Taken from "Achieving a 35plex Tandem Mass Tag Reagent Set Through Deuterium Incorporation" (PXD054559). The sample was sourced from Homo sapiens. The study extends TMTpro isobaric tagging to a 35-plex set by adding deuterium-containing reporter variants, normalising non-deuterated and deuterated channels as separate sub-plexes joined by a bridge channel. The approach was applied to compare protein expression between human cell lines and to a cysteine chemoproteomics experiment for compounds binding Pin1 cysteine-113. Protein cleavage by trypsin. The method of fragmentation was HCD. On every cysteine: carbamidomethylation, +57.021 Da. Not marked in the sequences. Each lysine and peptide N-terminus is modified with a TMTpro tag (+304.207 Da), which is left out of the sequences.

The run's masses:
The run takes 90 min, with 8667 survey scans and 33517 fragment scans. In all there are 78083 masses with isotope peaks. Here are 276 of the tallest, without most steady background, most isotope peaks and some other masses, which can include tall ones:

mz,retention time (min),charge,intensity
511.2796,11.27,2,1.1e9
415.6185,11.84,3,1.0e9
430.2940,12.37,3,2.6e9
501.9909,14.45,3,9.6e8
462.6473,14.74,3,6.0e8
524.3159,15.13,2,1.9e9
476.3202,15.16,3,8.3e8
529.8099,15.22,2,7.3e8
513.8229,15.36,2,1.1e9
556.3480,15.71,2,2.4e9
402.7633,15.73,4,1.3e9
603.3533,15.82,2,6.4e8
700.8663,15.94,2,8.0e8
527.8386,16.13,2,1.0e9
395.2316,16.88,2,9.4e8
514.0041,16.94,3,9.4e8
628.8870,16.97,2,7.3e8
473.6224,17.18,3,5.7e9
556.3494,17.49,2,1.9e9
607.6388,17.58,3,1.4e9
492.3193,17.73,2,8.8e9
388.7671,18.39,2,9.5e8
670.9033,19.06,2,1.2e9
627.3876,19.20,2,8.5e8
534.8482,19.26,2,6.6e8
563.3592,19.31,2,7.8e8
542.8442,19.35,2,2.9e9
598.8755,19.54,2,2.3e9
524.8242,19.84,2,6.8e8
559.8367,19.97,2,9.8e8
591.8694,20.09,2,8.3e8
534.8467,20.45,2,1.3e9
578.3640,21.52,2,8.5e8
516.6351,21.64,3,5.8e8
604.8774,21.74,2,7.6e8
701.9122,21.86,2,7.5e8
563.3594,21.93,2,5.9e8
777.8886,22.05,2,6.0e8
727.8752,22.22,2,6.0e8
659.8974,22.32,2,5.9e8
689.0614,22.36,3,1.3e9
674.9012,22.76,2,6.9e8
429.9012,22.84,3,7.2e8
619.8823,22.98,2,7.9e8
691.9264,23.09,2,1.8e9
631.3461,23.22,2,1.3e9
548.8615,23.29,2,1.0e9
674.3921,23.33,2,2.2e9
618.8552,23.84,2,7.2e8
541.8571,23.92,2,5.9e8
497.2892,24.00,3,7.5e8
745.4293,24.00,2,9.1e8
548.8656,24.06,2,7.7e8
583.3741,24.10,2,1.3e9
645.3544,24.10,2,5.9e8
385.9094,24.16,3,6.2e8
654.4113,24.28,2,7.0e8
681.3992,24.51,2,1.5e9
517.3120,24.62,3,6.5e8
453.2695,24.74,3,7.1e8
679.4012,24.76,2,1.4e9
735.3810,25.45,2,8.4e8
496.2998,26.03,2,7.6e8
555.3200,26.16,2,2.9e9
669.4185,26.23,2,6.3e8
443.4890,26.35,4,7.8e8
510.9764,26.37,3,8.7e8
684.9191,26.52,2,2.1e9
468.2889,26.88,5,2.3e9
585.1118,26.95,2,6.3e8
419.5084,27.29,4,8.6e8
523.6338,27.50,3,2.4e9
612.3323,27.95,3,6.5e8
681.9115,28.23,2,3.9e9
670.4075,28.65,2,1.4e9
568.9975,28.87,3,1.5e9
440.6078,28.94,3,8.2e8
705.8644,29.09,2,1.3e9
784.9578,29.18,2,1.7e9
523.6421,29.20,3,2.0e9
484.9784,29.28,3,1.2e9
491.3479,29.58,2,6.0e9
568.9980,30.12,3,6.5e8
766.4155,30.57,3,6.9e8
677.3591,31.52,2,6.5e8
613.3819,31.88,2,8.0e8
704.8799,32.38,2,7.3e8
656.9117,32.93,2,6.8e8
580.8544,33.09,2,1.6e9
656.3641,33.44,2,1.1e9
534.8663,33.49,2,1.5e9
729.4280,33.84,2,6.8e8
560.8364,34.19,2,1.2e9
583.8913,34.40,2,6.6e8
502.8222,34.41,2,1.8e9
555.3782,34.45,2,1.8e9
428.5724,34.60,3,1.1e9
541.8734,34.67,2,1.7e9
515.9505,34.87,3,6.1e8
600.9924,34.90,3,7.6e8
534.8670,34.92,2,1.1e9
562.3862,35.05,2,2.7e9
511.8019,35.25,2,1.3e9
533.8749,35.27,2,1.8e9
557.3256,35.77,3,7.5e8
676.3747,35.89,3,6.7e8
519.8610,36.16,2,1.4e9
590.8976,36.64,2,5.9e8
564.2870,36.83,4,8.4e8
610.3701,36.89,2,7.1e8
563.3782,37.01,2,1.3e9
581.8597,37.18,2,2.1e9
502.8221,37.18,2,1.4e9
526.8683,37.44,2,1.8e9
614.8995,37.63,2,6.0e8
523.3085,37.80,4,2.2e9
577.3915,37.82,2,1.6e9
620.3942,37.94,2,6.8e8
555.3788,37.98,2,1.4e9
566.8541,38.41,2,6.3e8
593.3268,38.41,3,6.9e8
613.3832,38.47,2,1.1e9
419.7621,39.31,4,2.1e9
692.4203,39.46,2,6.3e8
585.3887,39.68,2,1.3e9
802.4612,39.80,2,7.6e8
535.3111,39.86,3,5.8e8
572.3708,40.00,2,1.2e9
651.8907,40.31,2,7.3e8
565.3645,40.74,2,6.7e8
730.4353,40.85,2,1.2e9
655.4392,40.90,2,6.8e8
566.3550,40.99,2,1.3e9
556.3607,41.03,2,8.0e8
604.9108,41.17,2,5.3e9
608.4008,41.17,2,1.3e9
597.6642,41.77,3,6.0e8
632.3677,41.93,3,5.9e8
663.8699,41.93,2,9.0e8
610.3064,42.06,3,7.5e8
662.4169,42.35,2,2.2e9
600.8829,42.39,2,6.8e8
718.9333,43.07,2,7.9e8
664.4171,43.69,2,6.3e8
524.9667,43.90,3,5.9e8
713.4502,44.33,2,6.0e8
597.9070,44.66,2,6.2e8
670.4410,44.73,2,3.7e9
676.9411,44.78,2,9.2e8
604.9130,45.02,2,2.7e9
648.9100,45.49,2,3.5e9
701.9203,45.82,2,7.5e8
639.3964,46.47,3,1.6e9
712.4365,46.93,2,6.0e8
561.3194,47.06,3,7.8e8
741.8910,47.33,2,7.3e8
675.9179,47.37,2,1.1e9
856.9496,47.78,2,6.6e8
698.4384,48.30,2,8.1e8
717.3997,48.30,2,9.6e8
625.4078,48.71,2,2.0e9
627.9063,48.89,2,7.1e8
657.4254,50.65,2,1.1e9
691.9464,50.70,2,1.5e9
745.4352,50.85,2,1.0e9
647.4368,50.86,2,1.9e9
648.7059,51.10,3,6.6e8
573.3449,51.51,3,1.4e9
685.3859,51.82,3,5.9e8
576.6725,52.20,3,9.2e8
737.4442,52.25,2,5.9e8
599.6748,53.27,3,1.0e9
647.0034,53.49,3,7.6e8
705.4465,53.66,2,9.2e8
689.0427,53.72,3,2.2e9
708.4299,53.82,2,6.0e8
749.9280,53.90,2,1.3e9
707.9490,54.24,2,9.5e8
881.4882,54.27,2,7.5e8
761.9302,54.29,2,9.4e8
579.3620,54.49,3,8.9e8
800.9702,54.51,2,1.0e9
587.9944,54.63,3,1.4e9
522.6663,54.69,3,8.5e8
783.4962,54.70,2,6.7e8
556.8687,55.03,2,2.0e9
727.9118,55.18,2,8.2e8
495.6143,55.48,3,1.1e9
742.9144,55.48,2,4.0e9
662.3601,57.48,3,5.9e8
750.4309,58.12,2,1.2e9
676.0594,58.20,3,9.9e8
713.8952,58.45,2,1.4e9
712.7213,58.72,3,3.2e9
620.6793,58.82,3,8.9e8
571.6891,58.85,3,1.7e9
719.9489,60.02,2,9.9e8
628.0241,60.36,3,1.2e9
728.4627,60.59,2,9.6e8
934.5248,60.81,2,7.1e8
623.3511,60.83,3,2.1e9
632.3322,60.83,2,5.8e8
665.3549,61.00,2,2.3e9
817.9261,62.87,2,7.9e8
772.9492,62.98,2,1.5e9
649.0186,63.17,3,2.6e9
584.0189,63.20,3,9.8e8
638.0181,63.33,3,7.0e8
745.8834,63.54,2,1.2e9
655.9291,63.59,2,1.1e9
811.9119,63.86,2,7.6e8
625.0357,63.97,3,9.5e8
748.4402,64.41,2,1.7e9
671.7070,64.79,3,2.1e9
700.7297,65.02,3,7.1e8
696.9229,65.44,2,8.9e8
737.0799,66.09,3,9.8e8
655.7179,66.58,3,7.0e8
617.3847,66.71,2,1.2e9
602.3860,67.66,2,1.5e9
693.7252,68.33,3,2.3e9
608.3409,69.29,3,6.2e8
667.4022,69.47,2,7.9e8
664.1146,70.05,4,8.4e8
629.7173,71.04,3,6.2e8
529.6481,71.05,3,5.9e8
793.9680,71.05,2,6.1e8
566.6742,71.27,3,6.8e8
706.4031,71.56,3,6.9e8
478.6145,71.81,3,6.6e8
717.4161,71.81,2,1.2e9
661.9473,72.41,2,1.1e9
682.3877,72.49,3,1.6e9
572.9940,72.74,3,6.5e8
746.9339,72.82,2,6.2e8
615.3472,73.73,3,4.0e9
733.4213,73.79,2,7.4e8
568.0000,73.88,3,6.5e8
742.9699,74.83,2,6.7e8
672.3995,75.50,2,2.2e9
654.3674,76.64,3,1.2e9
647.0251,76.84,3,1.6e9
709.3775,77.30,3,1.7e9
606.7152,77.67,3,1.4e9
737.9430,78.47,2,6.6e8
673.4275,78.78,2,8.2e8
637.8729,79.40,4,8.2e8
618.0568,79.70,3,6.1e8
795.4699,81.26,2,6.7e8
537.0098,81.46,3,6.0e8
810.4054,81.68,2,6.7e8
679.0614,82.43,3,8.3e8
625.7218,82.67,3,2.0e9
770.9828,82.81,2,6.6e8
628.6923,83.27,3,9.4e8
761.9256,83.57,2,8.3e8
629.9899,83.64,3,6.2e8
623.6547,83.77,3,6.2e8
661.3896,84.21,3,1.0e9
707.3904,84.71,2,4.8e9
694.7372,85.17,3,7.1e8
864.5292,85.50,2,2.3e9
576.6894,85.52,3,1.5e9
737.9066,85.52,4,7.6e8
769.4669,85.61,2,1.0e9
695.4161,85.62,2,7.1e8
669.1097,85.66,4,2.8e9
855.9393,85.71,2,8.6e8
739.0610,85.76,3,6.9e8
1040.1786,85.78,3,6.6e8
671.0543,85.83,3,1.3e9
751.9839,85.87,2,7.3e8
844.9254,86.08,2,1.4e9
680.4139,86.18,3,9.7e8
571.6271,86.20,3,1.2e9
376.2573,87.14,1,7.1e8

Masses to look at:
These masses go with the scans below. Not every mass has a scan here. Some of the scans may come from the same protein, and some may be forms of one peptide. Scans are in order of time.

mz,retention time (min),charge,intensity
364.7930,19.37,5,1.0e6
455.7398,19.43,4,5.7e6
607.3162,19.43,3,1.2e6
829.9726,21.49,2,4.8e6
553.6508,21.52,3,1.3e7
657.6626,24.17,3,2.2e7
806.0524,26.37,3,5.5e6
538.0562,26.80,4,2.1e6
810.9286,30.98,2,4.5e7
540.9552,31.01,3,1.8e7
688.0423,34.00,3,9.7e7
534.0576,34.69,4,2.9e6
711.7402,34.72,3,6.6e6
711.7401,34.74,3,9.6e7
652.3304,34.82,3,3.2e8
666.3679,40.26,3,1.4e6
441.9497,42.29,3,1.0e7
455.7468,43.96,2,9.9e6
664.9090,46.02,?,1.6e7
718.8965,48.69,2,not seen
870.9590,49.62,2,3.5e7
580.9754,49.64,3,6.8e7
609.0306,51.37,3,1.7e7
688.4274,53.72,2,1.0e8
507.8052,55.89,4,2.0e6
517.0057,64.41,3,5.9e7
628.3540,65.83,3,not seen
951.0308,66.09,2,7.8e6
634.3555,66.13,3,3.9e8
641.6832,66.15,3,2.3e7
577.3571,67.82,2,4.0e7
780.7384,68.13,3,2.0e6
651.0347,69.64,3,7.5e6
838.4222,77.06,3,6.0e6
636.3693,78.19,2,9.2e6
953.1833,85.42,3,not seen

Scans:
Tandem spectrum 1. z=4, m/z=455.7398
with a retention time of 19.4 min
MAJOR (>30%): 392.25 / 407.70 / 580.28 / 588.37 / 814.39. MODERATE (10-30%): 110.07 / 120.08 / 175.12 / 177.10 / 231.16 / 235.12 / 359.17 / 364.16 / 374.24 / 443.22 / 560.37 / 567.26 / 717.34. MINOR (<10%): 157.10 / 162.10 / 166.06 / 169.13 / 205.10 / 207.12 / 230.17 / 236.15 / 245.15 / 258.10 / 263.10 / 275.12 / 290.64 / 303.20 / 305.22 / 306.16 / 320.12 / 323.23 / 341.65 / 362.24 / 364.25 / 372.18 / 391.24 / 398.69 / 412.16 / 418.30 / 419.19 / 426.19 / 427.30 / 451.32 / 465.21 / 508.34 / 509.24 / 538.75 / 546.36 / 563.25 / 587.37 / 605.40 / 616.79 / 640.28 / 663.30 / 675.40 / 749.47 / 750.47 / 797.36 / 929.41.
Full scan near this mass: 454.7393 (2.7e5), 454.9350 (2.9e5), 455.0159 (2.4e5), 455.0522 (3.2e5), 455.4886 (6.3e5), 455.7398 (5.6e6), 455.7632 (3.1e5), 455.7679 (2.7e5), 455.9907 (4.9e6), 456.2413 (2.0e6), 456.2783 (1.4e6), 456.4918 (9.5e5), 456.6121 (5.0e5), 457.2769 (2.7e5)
Call: SPVVGFDPHHHMR
Certainty: 0.99
Fragment matches:
ion	m/z
y1	175.12
y2	306.16
y3	443.22
y4	580.28
y4(2+)	290.64
y5	717.34
y5(2+)	359.17
y6	814.39
y6(2+)	407.70
y7	929.41
y7(2+)	465.21
y8(2+)	538.75
y9(2+)	567.26
y10(2+)	616.79
b1	392.25
b3	588.37
y3-NH3	426.19
y4-NH3	563.25
y6-NH3	797.36
a1	364.25
a3	560.37
VG internal	157.10
GF-CO internal	177.10
GF internal	205.10
PH-CO internal	207.12
PH internal	235.12
FD internal	263.10
HH internal	275.12
GFD internal	320.12
PHH internal	372.18
VGFD internal	419.19
PHHH internal	509.24
PHHHM internal	640.28
immonium H	110.07
immonium F	120.08
whole tag	305.22

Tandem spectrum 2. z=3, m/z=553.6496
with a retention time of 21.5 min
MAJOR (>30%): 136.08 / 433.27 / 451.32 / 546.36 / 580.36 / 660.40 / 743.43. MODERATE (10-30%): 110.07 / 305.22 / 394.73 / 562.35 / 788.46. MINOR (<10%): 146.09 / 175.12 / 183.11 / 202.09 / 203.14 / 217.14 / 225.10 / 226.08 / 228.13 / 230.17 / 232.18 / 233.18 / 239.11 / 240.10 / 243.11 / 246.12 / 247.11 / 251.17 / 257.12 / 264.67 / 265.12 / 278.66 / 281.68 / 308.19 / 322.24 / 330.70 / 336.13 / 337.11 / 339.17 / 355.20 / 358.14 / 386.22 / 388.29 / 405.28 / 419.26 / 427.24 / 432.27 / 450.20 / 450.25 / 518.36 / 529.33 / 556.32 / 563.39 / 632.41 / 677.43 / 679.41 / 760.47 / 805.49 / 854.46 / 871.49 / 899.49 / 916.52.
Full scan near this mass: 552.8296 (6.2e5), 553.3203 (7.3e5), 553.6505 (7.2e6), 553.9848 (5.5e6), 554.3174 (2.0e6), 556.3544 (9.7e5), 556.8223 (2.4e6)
Call: QLNQQYEK
Certainty: 0.99
Fragment matches:
ion	m/z
y1	451.32
y2	580.36
y3	743.43
y4	871.49
b1	433.27
b2	546.36
b3	660.40
b4	788.46
b5	916.52
y2-H2O	562.35
y2-H2O(2+)	281.68
y4-NH3	854.46
y4-H2O(2+)	427.24
b2-NH3	529.33
b5-NH3	899.49
a1	405.28
a2	518.36
a3	632.41
a4	760.47
LN internal	228.13
NQ internal	243.11
QQ internal	257.12
immonium Y	136.08
whole tag	305.22

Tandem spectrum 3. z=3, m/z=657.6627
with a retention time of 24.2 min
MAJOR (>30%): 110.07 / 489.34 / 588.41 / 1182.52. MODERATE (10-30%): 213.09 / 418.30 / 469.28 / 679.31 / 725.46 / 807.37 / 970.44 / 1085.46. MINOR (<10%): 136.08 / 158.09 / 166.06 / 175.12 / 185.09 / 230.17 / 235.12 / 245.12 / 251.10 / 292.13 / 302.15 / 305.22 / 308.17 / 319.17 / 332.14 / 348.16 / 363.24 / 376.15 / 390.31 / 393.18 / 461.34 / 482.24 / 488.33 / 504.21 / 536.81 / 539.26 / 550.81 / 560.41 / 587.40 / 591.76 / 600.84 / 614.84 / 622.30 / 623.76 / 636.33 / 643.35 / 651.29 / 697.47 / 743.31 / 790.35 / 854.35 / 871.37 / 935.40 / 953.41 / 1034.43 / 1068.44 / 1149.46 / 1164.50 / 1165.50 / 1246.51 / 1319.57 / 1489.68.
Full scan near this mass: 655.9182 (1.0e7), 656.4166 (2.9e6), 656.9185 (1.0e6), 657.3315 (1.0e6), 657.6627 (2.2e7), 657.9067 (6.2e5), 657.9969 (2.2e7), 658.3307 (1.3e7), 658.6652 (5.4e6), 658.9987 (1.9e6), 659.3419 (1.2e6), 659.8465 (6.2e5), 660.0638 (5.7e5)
Call: IAVHPDYQGM[Oxidation]GYGSR
Certainty: 0.99
Fragment matches:
ion	m/z
y1	175.12
y3	319.17
y4	482.24
y5	539.26
y7	743.31
y8	871.37
y9	1034.43
y10	1149.46
y11	1246.51
y11(2+)	623.76
b1	418.30
b2	489.34
b3	588.41
b4	725.46
b4(2+)	363.24
b6(2+)	469.28
b7(2+)	550.81
b8(2+)	614.84
b9(2+)	643.35
y1-NH3	158.09
y2-NH3	245.12
y3-NH3	302.15
y6-CH4SO	622.30
y7-CH4SO	679.31
y8-CH4SO	807.37
y8-NH3	854.35
y9-CH4SO	970.44
y10-CH4SO	1085.46
y11-CH4SO	1182.52
y11-CH4SO(2+)	591.76
y12-CH4SO	1319.57
y14-CH4SO	1489.68
a1	390.31
a2	461.34
a3	560.41
a4	697.47
parent-CH4SO(3+)	636.33
PD-CO internal	185.09
PD internal	213.09
HP internal	235.12
YQ internal	292.13
AVH internal	308.17
PDY internal	376.15
PDYQ internal	504.21
immonium H	110.07
immonium Y	136.08
whole tag	305.22

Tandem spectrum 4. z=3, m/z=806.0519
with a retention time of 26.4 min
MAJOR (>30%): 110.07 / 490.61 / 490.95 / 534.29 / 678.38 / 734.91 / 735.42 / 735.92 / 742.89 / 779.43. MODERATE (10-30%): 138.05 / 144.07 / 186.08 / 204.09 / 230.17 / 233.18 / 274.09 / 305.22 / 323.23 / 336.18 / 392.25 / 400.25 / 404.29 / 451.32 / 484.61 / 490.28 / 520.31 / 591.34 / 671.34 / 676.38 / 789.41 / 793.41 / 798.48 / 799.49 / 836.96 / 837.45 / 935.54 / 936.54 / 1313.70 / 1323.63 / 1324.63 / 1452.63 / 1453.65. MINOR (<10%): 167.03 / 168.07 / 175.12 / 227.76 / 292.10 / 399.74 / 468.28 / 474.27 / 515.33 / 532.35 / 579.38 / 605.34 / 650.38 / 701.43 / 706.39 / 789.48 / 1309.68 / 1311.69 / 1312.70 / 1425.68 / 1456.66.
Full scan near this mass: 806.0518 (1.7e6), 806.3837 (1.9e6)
Call: no peptide assigned

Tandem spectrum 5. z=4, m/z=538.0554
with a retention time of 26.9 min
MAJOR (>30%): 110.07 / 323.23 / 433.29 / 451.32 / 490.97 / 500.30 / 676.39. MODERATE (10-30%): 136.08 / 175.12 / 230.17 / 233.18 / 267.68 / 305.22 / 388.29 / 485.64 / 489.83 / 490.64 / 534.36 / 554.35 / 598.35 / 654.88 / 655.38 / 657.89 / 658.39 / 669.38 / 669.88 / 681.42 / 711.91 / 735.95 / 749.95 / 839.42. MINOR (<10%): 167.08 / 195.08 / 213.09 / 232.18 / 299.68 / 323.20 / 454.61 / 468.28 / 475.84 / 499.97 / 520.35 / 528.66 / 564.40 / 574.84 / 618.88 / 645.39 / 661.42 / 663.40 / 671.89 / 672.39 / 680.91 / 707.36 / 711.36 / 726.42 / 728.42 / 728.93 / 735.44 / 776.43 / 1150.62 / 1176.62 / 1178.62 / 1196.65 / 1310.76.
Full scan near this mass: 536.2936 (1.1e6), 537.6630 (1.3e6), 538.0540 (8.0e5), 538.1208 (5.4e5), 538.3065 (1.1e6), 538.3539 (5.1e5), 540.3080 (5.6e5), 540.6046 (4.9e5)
Call: QKLEEDAEM[Oxidation]K
Certainty: 0.99
Fragment matches:
ion	m/z
y1	451.32
y2	598.35
y2(2+)	299.68
b2(2+)	433.29
b3(2+)	489.83
b4(2+)	554.35
b5(2+)	618.88
b6(2+)	676.39
b7(2+)	711.91
b8(2+)	776.43
y2-CH4SO	534.36
y2-CH4SO(2+)	267.68
y3-CH4SO	663.40
whole tag	305.22

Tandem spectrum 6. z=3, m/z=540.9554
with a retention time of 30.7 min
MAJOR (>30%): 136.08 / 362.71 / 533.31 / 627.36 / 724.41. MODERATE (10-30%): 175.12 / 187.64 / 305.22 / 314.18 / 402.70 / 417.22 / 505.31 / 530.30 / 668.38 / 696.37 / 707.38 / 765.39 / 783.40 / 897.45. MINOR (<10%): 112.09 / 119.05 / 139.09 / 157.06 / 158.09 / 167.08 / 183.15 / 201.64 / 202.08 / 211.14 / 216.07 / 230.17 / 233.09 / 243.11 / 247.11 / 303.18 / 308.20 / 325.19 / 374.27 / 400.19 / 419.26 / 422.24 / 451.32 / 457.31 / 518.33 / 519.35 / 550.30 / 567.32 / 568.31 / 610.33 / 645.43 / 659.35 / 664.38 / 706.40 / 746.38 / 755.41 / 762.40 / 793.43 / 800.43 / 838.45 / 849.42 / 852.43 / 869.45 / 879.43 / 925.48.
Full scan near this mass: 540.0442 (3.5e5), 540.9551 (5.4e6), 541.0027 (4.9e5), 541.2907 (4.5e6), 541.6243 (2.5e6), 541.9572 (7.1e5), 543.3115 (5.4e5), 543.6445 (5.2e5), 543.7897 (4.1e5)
Call: PMYSNPPLNGAR
Certainty: 0.99
Fragment matches:
ion	m/z
y1	175.12
y3	303.18
y4	417.22
y5	530.30
y6	627.36
y6(2+)	314.18
y7	724.41
y7(2+)	362.71
y8	838.45
y9	925.48
b2	533.31
b3	696.37
b4	783.40
b5	897.45
y1-NH3	158.09
y4-NH3	400.19
y6-NH3	610.33
y7-NH3	707.38
b4-H2O	765.39
b5-H2O	879.43
a1	374.27
a2	505.31
a3	668.38
a4	755.41
a5	869.45
PL-CO internal	183.15
SN internal	202.08
PL internal	211.14
NGA internal	243.11
PPL internal	308.20
PLN internal	325.19
NPPL internal	422.24
PPLNGA internal	550.30
immonium R-NH3	112.09
immonium Y	136.08
whole tag	305.22

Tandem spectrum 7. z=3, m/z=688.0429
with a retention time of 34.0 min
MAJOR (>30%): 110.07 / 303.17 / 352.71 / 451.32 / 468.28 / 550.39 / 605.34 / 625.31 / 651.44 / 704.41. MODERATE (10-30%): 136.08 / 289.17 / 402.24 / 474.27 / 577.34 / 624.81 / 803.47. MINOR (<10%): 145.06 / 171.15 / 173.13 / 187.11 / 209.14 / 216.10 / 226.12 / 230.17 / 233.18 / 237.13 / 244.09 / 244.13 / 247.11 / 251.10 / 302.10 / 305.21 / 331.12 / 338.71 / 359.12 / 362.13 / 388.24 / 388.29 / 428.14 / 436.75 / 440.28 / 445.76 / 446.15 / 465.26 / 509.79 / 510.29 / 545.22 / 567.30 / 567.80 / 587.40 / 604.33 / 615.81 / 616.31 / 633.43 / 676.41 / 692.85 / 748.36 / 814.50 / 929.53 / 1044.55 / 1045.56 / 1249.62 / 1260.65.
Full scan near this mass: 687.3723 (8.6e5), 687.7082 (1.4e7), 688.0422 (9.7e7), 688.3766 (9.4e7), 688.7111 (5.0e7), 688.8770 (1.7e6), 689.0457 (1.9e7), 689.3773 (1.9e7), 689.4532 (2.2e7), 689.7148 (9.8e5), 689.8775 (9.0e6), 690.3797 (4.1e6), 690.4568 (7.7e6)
Call: YHVVSGADDYTVK
Certainty: 0.99
Fragment matches:
ion	m/z
y1	451.32
y2	550.39
y3	651.44
y4	814.50
y5	929.53
y5(2+)	465.26
y6	1044.55
b1	468.28
b2	605.34
b2(2+)	303.17
b3	704.41
b3(2+)	352.71
b4	803.47
b4(2+)	402.24
b5(2+)	445.76
b6(2+)	474.27
b7(2+)	509.79
b8(2+)	567.30
b9(2+)	624.81
y3-H2O	633.43
b5-H2O(2+)	436.75
b9-H2O(2+)	615.81
a1	440.28
a2	577.34
a3	676.41
SG internal	145.06
VS internal	187.11
HV-CO internal	209.14
SGA internal	216.10
VSG-H2O internal	226.12
HV internal	237.13
GAD internal	244.09
VSG internal	244.13
ADD internal	302.10
SGAD internal	331.12
GADD internal	359.12
immonium H	110.07
immonium Y	136.08
whole tag	305.21
b7(2+) iso1	510.29
b8(2+) iso1	567.80
y6 iso1	1045.56

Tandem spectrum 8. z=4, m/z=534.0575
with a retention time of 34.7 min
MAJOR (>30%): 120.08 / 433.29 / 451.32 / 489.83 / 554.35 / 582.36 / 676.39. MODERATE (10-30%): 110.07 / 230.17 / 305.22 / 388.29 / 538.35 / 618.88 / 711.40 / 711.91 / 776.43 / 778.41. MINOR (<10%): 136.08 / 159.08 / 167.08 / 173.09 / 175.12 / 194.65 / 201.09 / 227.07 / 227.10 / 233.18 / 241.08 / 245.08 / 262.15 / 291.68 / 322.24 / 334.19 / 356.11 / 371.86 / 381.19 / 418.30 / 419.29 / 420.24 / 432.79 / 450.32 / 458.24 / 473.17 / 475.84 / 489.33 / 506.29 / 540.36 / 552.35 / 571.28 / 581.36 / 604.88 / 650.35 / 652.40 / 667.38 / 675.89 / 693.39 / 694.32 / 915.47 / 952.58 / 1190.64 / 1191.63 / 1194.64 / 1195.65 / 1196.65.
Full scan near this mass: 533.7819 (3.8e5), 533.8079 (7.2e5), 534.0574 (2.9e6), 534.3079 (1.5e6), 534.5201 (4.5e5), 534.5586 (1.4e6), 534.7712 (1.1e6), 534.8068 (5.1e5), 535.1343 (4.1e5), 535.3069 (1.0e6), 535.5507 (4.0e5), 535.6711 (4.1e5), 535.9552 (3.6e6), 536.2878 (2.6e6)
Against scan 5, this peptide measures about 15.99 Da lighter. Recurring here: scan 5's b2(2+), b3(2+), b4(2+), b5(2+), b6(2+), b7(2+), b8(2+) and y1. Shifted by that mass, divided by the ion's charge: that scan's y2 to 582.36, y2(2+) to 291.68.
Call: QKLEEDAEMK
Certainty: 0.99
Fragment matches:
ion	m/z
y1	451.32
y2	582.36
y2(2+)	291.68
y3	711.40
b2(2+)	433.29
b3(2+)	489.83
b4(2+)	554.35
b5(2+)	618.88
b6(2+)	676.39
b7(2+)	711.91
b8(2+)	776.43
y3-H2O	693.39
AE-CO internal	173.09
AE internal	201.09
ED-H2O internal	227.07
ED internal	245.08
whole tag	305.22

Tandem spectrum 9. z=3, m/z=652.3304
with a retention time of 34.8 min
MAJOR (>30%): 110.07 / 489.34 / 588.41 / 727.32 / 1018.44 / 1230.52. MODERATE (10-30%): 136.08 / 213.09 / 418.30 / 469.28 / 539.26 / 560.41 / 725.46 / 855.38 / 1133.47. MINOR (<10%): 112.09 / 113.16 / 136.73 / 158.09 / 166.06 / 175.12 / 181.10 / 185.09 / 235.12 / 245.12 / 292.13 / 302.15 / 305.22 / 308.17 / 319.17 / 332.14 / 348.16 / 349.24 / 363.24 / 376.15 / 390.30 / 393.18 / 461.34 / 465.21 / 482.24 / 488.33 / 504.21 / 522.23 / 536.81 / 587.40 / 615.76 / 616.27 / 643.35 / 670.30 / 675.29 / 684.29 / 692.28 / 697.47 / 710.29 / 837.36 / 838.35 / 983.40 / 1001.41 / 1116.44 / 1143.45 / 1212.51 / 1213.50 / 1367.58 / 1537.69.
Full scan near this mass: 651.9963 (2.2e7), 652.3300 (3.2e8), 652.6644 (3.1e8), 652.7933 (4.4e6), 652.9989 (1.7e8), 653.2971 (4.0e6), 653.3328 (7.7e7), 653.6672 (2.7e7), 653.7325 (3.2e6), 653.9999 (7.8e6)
Compared with scan 3, the neutral mass is about 16.00 Da lighter. The peaks in common include that scan's b4, b4(2+), b6(2+), b9(2+), y1, y3, y4 and y5. Moved by the same mass: that scan's y7 to 727.32, y8 to 855.38, y9 to 1018.44, y10 to 1133.47, y11 to 1230.52.
Call: IAVHPDYQGMGYGSR
Certainty: 0.99
Fragment matches:
ion	m/z
y1	175.12
y3	319.17
y4	482.24
y5	539.26
y6	670.30
y7	727.32
y8	855.38
y9	1018.44
y10	1133.47
y11	1230.52
y11(2+)	615.76
y12	1367.58
y12(2+)	684.29
y14	1537.69
b1	418.30
b2	489.34
b3	588.41
b4	725.46
b4(2+)	363.24
b6(2+)	469.28
b9(2+)	643.35
y1-NH3	158.09
y2-NH3	245.12
y3-NH3	302.15
y4-NH3	465.21
y5-NH3	522.23
y7-NH3	710.29
y8-H2O	837.36
y8-NH3	838.35
y9-NH3	1001.41
y10-NH3	1116.44
y11-H2O	1212.51
y11-NH3	1213.50
y12-H2O(2+)	675.29
a1	390.30
a2	461.34
a3	560.41
a4	697.47
PD-CO internal	185.09
PD internal	213.09
HP internal	235.12
YQ internal	292.13
AVH internal	308.17
PDY internal	376.15
PDYQ internal	504.21
immonium H	110.07
immonium R-NH3	112.09
immonium Y	136.08
whole tag	305.22
y11(2+) iso1	616.27

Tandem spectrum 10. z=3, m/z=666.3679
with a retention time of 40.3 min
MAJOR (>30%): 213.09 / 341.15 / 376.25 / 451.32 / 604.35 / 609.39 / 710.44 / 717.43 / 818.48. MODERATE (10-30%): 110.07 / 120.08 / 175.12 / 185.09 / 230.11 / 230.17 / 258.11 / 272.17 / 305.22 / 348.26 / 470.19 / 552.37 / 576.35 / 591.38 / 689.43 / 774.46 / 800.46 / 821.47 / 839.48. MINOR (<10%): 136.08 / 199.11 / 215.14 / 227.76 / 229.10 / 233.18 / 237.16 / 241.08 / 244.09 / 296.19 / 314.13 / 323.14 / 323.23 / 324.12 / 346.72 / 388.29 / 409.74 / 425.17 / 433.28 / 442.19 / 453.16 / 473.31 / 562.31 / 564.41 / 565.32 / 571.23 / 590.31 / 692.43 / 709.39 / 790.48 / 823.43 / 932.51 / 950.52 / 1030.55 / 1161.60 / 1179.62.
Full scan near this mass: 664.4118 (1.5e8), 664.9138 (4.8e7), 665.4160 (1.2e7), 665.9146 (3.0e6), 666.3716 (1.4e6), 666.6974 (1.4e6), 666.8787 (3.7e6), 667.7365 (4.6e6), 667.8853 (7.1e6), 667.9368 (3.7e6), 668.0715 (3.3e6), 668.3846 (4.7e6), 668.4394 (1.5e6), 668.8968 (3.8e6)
Call: APMITPDQETGTK
Certainty: 0.99
Fragment matches:
ion	m/z
y1	451.32
y2	552.37
y3	609.39
y4	710.44
y5	839.48
y8	1179.62
y8(2+)	590.31
b1	376.25
b2	473.31
b3	604.35
b4	717.43
b5	818.48
b7	1030.55
y3-H2O	591.38
y3-H2O(2+)	296.19
y4-H2O	692.43
y4-H2O(2+)	346.72
y5-H2O	821.47
y6-NH3	950.52
y8-H2O	1161.60
b5-H2O	800.46
a1	348.26
a3	576.35
a4	689.43
a5	790.48
PD-CO internal	185.09
TP internal	199.11
PD internal	213.09
IT internal	215.14
PM internal	229.10
QE-CO internal	230.11
DQ internal	244.09
QE internal	258.11
TPD internal	314.13
PDQ internal	341.15
TPDQ internal	442.19
PDQE internal	470.19
PDQET internal	571.23
whole tag	305.22

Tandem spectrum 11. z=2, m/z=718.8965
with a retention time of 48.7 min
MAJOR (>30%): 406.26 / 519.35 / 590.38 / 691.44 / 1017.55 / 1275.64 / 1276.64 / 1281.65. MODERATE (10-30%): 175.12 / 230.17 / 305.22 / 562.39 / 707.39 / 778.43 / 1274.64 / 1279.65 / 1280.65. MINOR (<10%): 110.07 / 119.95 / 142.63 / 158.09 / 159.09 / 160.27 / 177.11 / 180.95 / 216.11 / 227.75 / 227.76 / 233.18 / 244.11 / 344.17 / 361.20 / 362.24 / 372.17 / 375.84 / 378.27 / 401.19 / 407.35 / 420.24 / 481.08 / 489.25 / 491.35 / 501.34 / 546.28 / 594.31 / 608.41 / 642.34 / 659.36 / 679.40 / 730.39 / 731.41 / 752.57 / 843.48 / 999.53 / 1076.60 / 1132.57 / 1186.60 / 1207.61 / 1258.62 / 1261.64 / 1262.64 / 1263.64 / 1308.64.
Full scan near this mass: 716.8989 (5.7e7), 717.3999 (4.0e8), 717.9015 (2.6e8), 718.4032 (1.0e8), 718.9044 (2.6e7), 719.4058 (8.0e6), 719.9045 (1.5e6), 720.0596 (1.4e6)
Call: DSSLALGAGWR
Certainty: 0.99
Fragment matches:
ion	m/z
y1	175.12
y2	361.20
y4	489.25
y5	546.28
y6	659.36
y7	730.39
y8	843.48
y10	1017.55
b1	420.24
b3	594.31
b4	707.39
b5	778.43
b9	1076.60
y1-NH3	158.09
y2-NH3	344.17
y3-NH3	401.19
y6-NH3	642.34
y10-H2O	999.53
a4	679.40
GAGW internal	372.17
immonium W	159.09
whole tag	305.22

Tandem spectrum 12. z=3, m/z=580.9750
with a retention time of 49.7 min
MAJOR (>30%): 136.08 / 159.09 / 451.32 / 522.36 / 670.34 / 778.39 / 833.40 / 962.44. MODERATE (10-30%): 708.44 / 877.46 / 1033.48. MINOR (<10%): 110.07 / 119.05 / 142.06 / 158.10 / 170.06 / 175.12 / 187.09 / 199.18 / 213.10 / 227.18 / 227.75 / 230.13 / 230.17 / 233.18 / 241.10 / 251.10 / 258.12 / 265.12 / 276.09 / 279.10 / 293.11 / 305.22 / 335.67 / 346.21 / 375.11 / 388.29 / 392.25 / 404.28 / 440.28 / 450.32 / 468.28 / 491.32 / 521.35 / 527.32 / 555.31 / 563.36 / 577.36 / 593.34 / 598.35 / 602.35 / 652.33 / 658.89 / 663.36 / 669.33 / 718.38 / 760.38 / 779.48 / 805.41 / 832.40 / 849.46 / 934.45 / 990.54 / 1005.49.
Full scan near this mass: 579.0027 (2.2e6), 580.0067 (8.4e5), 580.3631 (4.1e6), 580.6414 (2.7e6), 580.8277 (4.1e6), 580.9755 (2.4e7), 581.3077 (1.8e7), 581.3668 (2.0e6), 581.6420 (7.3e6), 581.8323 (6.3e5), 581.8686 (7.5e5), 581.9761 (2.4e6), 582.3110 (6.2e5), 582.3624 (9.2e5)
Call: SYDYEAWAK
Certainty: 0.99
Fragment matches:
ion	m/z
y1	451.32
y2	522.36
y3	708.44
y4	779.48
b1	392.25
b2	555.31
b3	670.34
b4	833.40
b5	962.44
b6	1033.48
y3-NH3(2+)	346.21
b3-H2O	652.33
a2	527.32
a4	805.41
a5	934.45
a6	1005.49
AW-CO internal	230.13
YD-CO internal	251.10
AW internal	258.12
YE-CO internal	265.12
YD internal	279.10
YE internal	293.11
immonium Y	136.08
immonium W	159.09
whole tag	305.22

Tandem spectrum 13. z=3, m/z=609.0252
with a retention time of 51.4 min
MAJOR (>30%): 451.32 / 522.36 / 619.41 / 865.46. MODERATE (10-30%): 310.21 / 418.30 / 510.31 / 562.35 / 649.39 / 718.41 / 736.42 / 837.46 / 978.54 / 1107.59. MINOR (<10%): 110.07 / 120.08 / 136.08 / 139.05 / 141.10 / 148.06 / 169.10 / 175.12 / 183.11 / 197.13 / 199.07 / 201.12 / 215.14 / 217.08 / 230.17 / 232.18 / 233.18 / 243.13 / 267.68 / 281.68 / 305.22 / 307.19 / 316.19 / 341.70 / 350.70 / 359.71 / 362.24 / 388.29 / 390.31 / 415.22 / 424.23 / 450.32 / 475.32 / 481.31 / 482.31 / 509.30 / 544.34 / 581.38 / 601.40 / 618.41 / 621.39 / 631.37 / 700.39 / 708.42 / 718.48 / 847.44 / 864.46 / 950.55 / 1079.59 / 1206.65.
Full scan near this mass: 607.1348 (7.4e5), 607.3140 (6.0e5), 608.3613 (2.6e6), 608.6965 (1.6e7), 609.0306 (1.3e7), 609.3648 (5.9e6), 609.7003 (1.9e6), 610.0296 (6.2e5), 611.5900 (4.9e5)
Call: LGSSSEIEVPAK
Certainty: 0.99
Fragment matches:
ion	m/z
y1	451.32
y2	522.36
y3	619.41
y3(2+)	310.21
y4	718.48
b1	418.30
b2	475.32
b3	562.35
b4	649.39
b5	736.42
b6	865.46
b7	978.54
b8	1107.59
b9	1206.65
y3-H2O	601.40
b3-H2O	544.34
b4-H2O	631.37
b5-H2O	718.41
b6-H2O	847.44
a1	390.31
a4	621.39
a5	708.42
a6	837.46
a7	950.55
a8	1079.59
PA-CO internal	141.10
PA internal	169.10
VP internal	197.13
SE-H2O internal	199.07
EI-CO internal	215.14
SE internal	217.08
EI internal	243.13
whole tag	305.22

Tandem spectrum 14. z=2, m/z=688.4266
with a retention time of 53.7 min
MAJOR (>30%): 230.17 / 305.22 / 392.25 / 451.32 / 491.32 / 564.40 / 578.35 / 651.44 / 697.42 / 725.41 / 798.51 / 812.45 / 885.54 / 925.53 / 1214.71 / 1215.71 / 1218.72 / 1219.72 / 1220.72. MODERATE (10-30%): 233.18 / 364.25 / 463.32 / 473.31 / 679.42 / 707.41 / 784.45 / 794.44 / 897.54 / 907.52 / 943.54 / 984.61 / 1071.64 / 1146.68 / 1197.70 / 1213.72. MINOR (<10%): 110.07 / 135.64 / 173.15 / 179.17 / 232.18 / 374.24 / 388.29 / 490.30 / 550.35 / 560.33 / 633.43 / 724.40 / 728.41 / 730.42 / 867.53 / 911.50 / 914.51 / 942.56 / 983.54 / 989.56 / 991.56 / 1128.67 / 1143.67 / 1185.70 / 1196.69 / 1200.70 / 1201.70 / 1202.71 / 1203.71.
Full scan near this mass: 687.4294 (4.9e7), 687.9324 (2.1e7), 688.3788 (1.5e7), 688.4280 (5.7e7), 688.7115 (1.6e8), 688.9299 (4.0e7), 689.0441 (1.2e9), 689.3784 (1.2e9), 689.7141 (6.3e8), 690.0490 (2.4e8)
Call: SVSFSLK
Certainty: 0.99
Fragment matches:
ion	m/z
y1	451.32
y2	564.40
y3	651.44
y4	798.51
y5	885.54
y6	984.61
b1	392.25
b2	491.32
b3	578.35
b4	725.41
b5	812.45
b6	925.53
y3-H2O	633.43
y5-H2O	867.53
b2-H2O	473.31
b3-H2O	560.33
b4-H2O	707.41
b5-H2O	794.44
b6-H2O	907.52
a1	364.25
a2	463.32
a3	550.35
a4	697.42
a5	784.45
a6	897.54
parent-H2O(2+)	679.42
whole tag	305.22

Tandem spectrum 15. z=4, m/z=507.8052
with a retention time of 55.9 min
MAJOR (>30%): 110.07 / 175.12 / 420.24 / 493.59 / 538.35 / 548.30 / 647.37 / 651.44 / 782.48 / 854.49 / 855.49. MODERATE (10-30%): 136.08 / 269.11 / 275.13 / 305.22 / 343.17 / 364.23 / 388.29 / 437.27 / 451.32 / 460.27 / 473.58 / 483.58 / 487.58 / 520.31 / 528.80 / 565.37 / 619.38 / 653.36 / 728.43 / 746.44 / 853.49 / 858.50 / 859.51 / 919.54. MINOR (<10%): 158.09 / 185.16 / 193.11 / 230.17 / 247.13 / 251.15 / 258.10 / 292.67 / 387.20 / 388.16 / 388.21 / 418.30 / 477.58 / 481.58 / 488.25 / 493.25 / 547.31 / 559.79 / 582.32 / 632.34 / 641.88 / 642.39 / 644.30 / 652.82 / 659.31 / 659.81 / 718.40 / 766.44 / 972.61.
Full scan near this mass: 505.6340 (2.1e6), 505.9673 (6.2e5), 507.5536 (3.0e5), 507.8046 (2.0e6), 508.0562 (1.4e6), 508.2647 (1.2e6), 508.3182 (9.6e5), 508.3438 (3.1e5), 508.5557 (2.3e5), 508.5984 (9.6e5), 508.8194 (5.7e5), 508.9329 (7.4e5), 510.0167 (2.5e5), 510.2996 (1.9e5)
Call: DQVVILHHMLSK
Certainty: 0.99
Fragment matches:
ion	m/z
y1	451.32
y2	538.35
y3	651.44
y4	782.48
y5	919.54
y5(2+)	460.27
y6(2+)	528.80
y8(2+)	641.88
b1	420.24
b2	548.30
b3	647.37
b4	746.44
b6	972.61
b4-H2O	728.43
a2	520.31
a3	619.38
HH-CO internal	247.13
LH internal	251.15
HM internal	269.11
HH internal	275.13
ILH internal	364.23
LHH internal	388.21
immonium H	110.07
whole tag	305.22
y8(2+) iso1	642.39

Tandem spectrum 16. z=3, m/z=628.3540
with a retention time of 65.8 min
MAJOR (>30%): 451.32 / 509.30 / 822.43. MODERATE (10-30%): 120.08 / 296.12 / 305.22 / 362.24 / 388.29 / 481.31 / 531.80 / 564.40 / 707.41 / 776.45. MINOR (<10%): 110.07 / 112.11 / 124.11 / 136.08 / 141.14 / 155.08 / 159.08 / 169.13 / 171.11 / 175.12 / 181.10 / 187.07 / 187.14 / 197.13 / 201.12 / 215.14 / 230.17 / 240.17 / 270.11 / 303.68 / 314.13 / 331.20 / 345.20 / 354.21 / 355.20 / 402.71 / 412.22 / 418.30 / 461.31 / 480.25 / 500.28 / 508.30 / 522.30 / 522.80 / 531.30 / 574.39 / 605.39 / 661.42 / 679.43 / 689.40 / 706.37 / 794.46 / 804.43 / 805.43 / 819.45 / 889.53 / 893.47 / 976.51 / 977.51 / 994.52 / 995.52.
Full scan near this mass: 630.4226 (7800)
Call: GFPTDATLD[Dehydrated]DIK
Certainty: 0.65
Also possible: GFPTDATLDD[Dehydrated]IK (0.20); anything else (0.15)
Fragment matches (best match):
ion	m/z
y1	451.32
y2	564.40
y3	679.43
y4	776.45
y5	889.53
b1	362.24
b2	509.30
b4	707.41
b5	822.43
b6	893.47
b7	994.52
y3-H2O	661.42
y7-NH3(2+)	522.80
b4-H2O	689.40
b5-H2O	804.43
b7-H2O	976.51
a2	481.31
DA-CO internal	159.08
DA internal	187.07
TL-CO internal	187.14
TL-H2O internal	197.13
TL internal	215.14
PTD-H2O internal	296.12
PTD internal	314.13
immonium F	120.08
whole tag	305.22
b7-H2O iso1	977.51
b7 iso1	995.52

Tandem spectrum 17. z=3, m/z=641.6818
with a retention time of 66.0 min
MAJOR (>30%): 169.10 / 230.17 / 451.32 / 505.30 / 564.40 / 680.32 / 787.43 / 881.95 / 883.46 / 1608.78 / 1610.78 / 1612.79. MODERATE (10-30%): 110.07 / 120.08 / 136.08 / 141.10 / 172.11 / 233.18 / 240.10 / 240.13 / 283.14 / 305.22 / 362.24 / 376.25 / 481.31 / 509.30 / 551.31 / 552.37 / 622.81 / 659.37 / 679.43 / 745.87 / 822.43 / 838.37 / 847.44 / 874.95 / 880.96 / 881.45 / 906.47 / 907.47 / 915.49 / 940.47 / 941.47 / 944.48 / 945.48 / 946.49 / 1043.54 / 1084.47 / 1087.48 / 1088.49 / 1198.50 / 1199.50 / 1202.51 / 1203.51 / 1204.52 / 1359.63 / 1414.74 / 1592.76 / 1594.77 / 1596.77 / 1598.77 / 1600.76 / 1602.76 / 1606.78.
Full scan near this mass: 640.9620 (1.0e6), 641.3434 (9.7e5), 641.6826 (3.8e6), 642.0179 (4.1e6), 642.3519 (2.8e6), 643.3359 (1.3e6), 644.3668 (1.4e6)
Call: GFPTDATLDDIK plus a sodium ion in place of a proton (+21.982 Da), site not determined
Certainty: 0.90
Fragment matches:
ion	m/z
y1	451.32
y2	564.40
y3	679.43
y7(2+)	551.31
y10	1414.74
b1	362.24
b2	509.30
b5	822.43
b10	1359.63
a2	481.31
immonium F	120.08
whole tag	305.22

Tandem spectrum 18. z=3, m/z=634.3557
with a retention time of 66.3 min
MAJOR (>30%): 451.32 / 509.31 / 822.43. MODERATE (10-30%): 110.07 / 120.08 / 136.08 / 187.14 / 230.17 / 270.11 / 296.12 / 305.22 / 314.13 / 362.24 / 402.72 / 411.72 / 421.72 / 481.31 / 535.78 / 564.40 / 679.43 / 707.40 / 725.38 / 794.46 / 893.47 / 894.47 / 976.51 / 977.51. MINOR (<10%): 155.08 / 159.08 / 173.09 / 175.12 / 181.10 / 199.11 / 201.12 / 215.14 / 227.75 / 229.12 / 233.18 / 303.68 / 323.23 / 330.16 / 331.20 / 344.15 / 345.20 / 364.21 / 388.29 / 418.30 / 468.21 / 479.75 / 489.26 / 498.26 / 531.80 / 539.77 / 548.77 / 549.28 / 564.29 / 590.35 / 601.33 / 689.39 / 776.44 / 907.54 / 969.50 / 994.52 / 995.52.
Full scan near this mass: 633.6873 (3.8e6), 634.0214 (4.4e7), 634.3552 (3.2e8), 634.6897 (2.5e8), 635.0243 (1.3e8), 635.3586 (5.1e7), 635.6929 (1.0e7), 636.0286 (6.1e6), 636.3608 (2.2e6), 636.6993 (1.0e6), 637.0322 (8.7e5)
Against scan 17, the neutral mass is about 21.98 Da lighter. The peaks in common include that scan's b1, b2, b5, y1, y2 and y3.
Call: GFPTDATLDDIK
Certainty: 0.99
Fragment matches:
ion	m/z
y1	451.32
y2	564.40
y3	679.43
y4	794.46
y5	907.54
b1	362.24
b2	509.31
b4	707.40
b5	822.43
b6	893.47
b7	994.52
y4-H2O	776.44
y7-NH3(2+)	531.80
b4-H2O	689.39
b7-H2O	976.51
a2	481.31
AT-H2O internal	155.08
AT internal	173.09
PT-H2O internal	181.10
TL-CO internal	187.14
PT internal	199.11
LD-CO internal	201.12
TL internal	215.14
LD internal	229.12
PTD-H2O internal	296.12
PTD internal	314.13
TLD internal	330.16
LDD internal	344.15
immonium F	120.08
whole tag	305.22
b6 iso1	894.47
b7-H2O iso1	977.51

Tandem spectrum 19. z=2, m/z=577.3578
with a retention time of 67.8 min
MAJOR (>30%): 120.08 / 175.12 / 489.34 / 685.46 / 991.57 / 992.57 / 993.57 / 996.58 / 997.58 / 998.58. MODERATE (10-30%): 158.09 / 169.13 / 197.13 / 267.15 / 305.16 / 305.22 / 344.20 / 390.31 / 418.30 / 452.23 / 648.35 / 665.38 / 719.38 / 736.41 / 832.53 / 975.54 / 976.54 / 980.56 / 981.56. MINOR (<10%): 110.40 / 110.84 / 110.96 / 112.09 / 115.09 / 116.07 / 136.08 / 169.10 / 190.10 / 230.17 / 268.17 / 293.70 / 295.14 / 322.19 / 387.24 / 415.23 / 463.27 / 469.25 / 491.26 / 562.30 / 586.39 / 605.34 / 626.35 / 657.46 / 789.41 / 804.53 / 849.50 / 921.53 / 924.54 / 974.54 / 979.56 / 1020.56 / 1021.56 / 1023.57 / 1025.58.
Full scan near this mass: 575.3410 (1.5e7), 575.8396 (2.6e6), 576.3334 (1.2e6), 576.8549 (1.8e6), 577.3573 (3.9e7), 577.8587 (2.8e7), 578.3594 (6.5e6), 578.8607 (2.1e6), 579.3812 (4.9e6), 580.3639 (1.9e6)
Call: IAPVFFR
Certainty: 0.99
Fragment matches:
ion	m/z
y1	175.12
y2	322.19
y3	469.25
y5	665.38
y6	736.41
b1	418.30
b2	489.34
b3	586.39
b4	685.46
b5	832.53
y1-NH3	158.09
y2-NH3	305.16
y3-NH3	452.23
y5-NH3	648.35
y6-NH3	719.38
a1	390.31
a4	657.46
a5	804.53
APV internal	268.17
PVF internal	344.20
APVF internal	415.23
PVFF internal	491.26
immonium R-NH3	112.09
immonium F	120.08
whole tag	305.22

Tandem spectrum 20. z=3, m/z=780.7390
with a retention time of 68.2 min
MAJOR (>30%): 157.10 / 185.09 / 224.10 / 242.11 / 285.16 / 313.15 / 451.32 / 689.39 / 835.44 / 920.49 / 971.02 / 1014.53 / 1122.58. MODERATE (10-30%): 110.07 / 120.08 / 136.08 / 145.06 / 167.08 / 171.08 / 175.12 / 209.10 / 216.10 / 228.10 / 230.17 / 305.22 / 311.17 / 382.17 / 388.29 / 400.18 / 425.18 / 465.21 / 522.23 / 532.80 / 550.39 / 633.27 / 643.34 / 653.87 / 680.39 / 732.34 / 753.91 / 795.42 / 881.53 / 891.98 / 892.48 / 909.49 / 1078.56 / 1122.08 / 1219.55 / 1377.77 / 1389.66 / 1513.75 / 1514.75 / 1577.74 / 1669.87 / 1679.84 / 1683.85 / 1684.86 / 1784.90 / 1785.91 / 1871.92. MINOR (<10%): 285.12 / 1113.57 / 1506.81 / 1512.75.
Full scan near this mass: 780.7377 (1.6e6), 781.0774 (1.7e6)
Call: SYDYEAWAKLDVDR with an M+1 precursor
Certainty: 0.90
Fragment matches:
ion	m/z
y1	175.12
y8(2+)	653.87
y9	1377.77
y9(2+)	689.39
y10	1506.81
y10(2+)	753.91
y11	1669.87
y11(2+)	835.44
y12	1784.90
b7	1219.55
y9-H2O(2+)	680.39
b10-H2O(2+)	909.49
immonium Y	136.08
y12 iso1	1785.91

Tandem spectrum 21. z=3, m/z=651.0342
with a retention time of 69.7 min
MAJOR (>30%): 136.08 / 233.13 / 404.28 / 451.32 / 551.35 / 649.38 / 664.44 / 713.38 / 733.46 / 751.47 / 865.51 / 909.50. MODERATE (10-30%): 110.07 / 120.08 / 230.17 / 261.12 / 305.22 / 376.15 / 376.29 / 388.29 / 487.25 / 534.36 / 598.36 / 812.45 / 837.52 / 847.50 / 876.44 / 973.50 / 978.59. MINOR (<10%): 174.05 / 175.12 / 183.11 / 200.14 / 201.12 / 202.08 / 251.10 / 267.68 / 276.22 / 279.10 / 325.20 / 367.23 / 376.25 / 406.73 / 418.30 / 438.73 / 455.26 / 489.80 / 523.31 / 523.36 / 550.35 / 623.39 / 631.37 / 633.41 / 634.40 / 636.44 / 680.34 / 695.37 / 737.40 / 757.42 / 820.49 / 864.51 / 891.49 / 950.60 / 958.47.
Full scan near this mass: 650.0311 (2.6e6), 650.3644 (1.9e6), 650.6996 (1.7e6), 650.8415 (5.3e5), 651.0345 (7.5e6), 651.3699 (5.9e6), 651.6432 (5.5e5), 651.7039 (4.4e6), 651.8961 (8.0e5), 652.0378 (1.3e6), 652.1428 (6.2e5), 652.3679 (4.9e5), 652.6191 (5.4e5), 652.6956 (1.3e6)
Call: VFISNIPYDM[Oxidation]K
Certainty: 0.99
Fragment matches:
ion	m/z
y1	451.32
y2	598.36
y3	713.38
y4	876.44
y4(2+)	438.73
y5	973.50
y5(2+)	487.25
b1	404.28
b2	551.35
b3	664.44
b4	751.47
b5	865.51
b6	978.59
y2-CH4SO	534.36
y3-CH4SO	649.38
y3-H2O	695.37
y4-CH4SO	812.45
y4-CH4SO(2+)	406.73
y5-CH4SO	909.50
y5-CH4SO(2+)	455.26
b4-H2O	733.46
b5-H2O	847.50
a1	376.29
a2	523.36
a3	636.44
a5	837.52
a6	950.60
IS-H2O internal	183.11
IS internal	201.12
SN internal	202.08
PY-CO internal	233.13
YD-CO internal	251.10
PY internal	261.12
YD internal	279.10
PYD internal	376.15
immonium F	120.08
immonium Y	136.08
whole tag	305.22

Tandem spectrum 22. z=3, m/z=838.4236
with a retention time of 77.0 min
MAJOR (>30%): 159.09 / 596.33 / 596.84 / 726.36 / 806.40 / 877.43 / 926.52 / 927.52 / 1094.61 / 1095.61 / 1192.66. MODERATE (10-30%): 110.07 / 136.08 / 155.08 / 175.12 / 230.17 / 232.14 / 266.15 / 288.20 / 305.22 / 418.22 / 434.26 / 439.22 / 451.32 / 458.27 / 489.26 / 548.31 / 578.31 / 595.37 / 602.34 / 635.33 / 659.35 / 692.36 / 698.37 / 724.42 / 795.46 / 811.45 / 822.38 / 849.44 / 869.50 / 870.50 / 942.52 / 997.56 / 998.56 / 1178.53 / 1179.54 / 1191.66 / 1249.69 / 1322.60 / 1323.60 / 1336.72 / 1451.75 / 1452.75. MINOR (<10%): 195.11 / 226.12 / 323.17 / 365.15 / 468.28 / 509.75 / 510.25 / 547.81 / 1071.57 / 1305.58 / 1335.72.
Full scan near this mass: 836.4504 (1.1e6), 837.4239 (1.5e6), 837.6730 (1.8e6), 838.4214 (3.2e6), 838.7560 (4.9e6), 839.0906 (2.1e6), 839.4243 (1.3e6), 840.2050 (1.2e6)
Call: EGSGGNAWDSGPPAGPGILAWGR
Certainty: 0.99
Fragment matches:
ion	m/z
y1	175.12
y2	232.14
y3	418.22
y4	489.26
y5	602.34
y8	869.50
y9	926.52
y10	997.56
y11	1094.61
y11(2+)	547.81
y12	1191.66
y12(2+)	596.33
y14	1335.72
b1	434.26
b3	578.31
b4	635.33
b5	692.36
b6	806.40
b7	877.43
b9	1178.53
b11	1322.60
y14-H2O(2+)	659.35
a7	849.44
GP internal	155.08
PP internal	195.11
PAG internal	226.12
PPA internal	266.15
GPPA internal	323.17
immonium W	159.09
whole tag	305.22
b9 iso1	1179.54
b11 iso1	1323.60

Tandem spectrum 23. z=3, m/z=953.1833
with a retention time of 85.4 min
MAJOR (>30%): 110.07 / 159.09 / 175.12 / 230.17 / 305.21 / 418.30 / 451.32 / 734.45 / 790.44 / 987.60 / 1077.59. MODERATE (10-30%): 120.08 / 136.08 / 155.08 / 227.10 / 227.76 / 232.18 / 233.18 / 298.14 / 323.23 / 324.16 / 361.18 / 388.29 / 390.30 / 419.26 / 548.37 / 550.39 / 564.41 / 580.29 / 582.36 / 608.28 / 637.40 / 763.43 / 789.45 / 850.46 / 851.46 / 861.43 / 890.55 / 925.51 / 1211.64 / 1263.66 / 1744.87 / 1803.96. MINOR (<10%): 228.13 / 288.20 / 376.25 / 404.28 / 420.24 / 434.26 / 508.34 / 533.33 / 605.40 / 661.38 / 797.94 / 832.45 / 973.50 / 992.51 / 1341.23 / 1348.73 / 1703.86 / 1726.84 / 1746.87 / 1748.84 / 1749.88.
Call: ISNGSSINWPPEFHPGVPWK
Certainty: 0.99
Fragment matches:
ion	m/z
y1	451.32
y2	637.40
y3	734.45
y5	890.55
y6	987.60
y11(2+)	797.94
b1	418.30
b5	763.43
b6	850.46
b8	1077.59
b9	1263.66
b6-H2O	832.45
a1	390.30
PG internal	155.08
PE internal	227.10
IN internal	228.13
PPE internal	324.16
PPEFH internal	608.28
immonium H	110.07
immonium F	120.08
immonium W	159.09
whole tag	305.21

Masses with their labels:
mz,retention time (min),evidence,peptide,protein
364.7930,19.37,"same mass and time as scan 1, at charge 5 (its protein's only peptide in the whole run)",SPVVGFDPHHHMR,TLE4 (rests on one peptide)
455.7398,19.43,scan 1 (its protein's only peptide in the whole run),SPVVGFDPHHHMR,TLE4 (rests on one peptide)
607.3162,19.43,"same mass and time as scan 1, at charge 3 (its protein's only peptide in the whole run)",SPVVGFDPHHHMR,TLE4 (rests on one peptide)
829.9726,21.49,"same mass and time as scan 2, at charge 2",QLNQQYEK,ORC2
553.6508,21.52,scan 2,QLNQQYEK,ORC2
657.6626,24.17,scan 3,IAVHPDYQGM[Oxidation]GYGSR,NAT10
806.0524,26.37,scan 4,unassigned,-
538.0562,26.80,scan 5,QKLEEDAEM[Oxidation]K,SSB
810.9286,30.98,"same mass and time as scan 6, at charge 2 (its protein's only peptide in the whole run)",PMYSNPPLNGAR,GOT2 (rests on one peptide)
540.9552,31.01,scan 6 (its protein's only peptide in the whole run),PMYSNPPLNGAR,GOT2 (rests on one peptide)
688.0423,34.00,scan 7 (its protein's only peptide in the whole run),YHVVSGADDYTVK,UTP15 (rests on one peptide)
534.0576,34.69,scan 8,QKLEEDAEMK,SSB
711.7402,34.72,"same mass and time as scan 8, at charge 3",QKLEEDAEMK,SSB
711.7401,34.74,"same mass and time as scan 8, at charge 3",QKLEEDAEMK,SSB
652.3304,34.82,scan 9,IAVHPDYQGMGYGSR,NAT10
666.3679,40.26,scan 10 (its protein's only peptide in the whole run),APMITPDQETGTK,PLXNA3 (rests on one peptide)
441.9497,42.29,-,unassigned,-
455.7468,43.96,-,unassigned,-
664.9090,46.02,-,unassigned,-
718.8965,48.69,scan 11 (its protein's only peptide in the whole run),DSSLALGAGWR,GUF1 (rests on one peptide)
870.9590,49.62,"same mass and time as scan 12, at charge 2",SYDYEAWAK,RPAP3
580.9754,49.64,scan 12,SYDYEAWAK,RPAP3
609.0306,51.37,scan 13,LGSSSEIEVPAK,APOOL
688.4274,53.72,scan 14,SVSFSLK,ORC2
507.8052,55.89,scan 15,DQVVILHHMLSK,NAT10
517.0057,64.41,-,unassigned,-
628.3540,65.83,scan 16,GFPTDATLD[Dehydrated]DIK (site uncertain),SSB
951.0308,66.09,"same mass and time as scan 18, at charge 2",GFPTDATLDDIK,SSB
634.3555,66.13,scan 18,GFPTDATLDDIK,SSB
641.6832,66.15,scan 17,GFPTDATLDDIK with a sodium ion in place of a proton (+21.982 Da) (unlocalised),SSB
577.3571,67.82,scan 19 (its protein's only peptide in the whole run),IAPVFFR,HIBCH (rests on one peptide)
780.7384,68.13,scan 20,SYDYEAWAKLDVDR with an M+1 precursor,RPAP3
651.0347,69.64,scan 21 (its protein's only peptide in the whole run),VFISNIPYDM[Oxidation]K,MYEF2 (rests on one peptide)
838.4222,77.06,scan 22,EGSGGNAWDSGPPAGPGILAWGR,TNRC6C
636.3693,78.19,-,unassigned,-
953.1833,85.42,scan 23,ISNGSSINWPPEFHPGVPWK,TNRC6C

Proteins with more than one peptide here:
- Scans 2 and 14: 2 peptides of Origin recognition complex subunit 2 (ORC2, Q13416). These scans cover residues 120-126 and 289-296 of its 577 residues.
- Scans 3, 9 and 15: 2 peptides of RNA cytidine acetyltransferase (NAT10, Q9H0A0). These scans cover residues 35-46 and 629-643 of its 1025 residues.
- Scans 5, 8, 16, 17 and 18: 2 peptides of Lupus La protein (SSB, P05455). These scans cover residues 117-128 and 215-224 of its 408 residues.
- Scans 12 and 20: 2 peptides of RNA polymerase II-associated protein 3 (RPAP3, Q9H6T3). These scans cover residues 87-100 of its 665 residues.
- Scans 22 and 23: 2 peptides of Trinucleotide repeat-containing gene 6C protein (TNRC6C, Q9HCJ0). These scans cover residues 501-523 and 1584-1603 of its 1936 residues.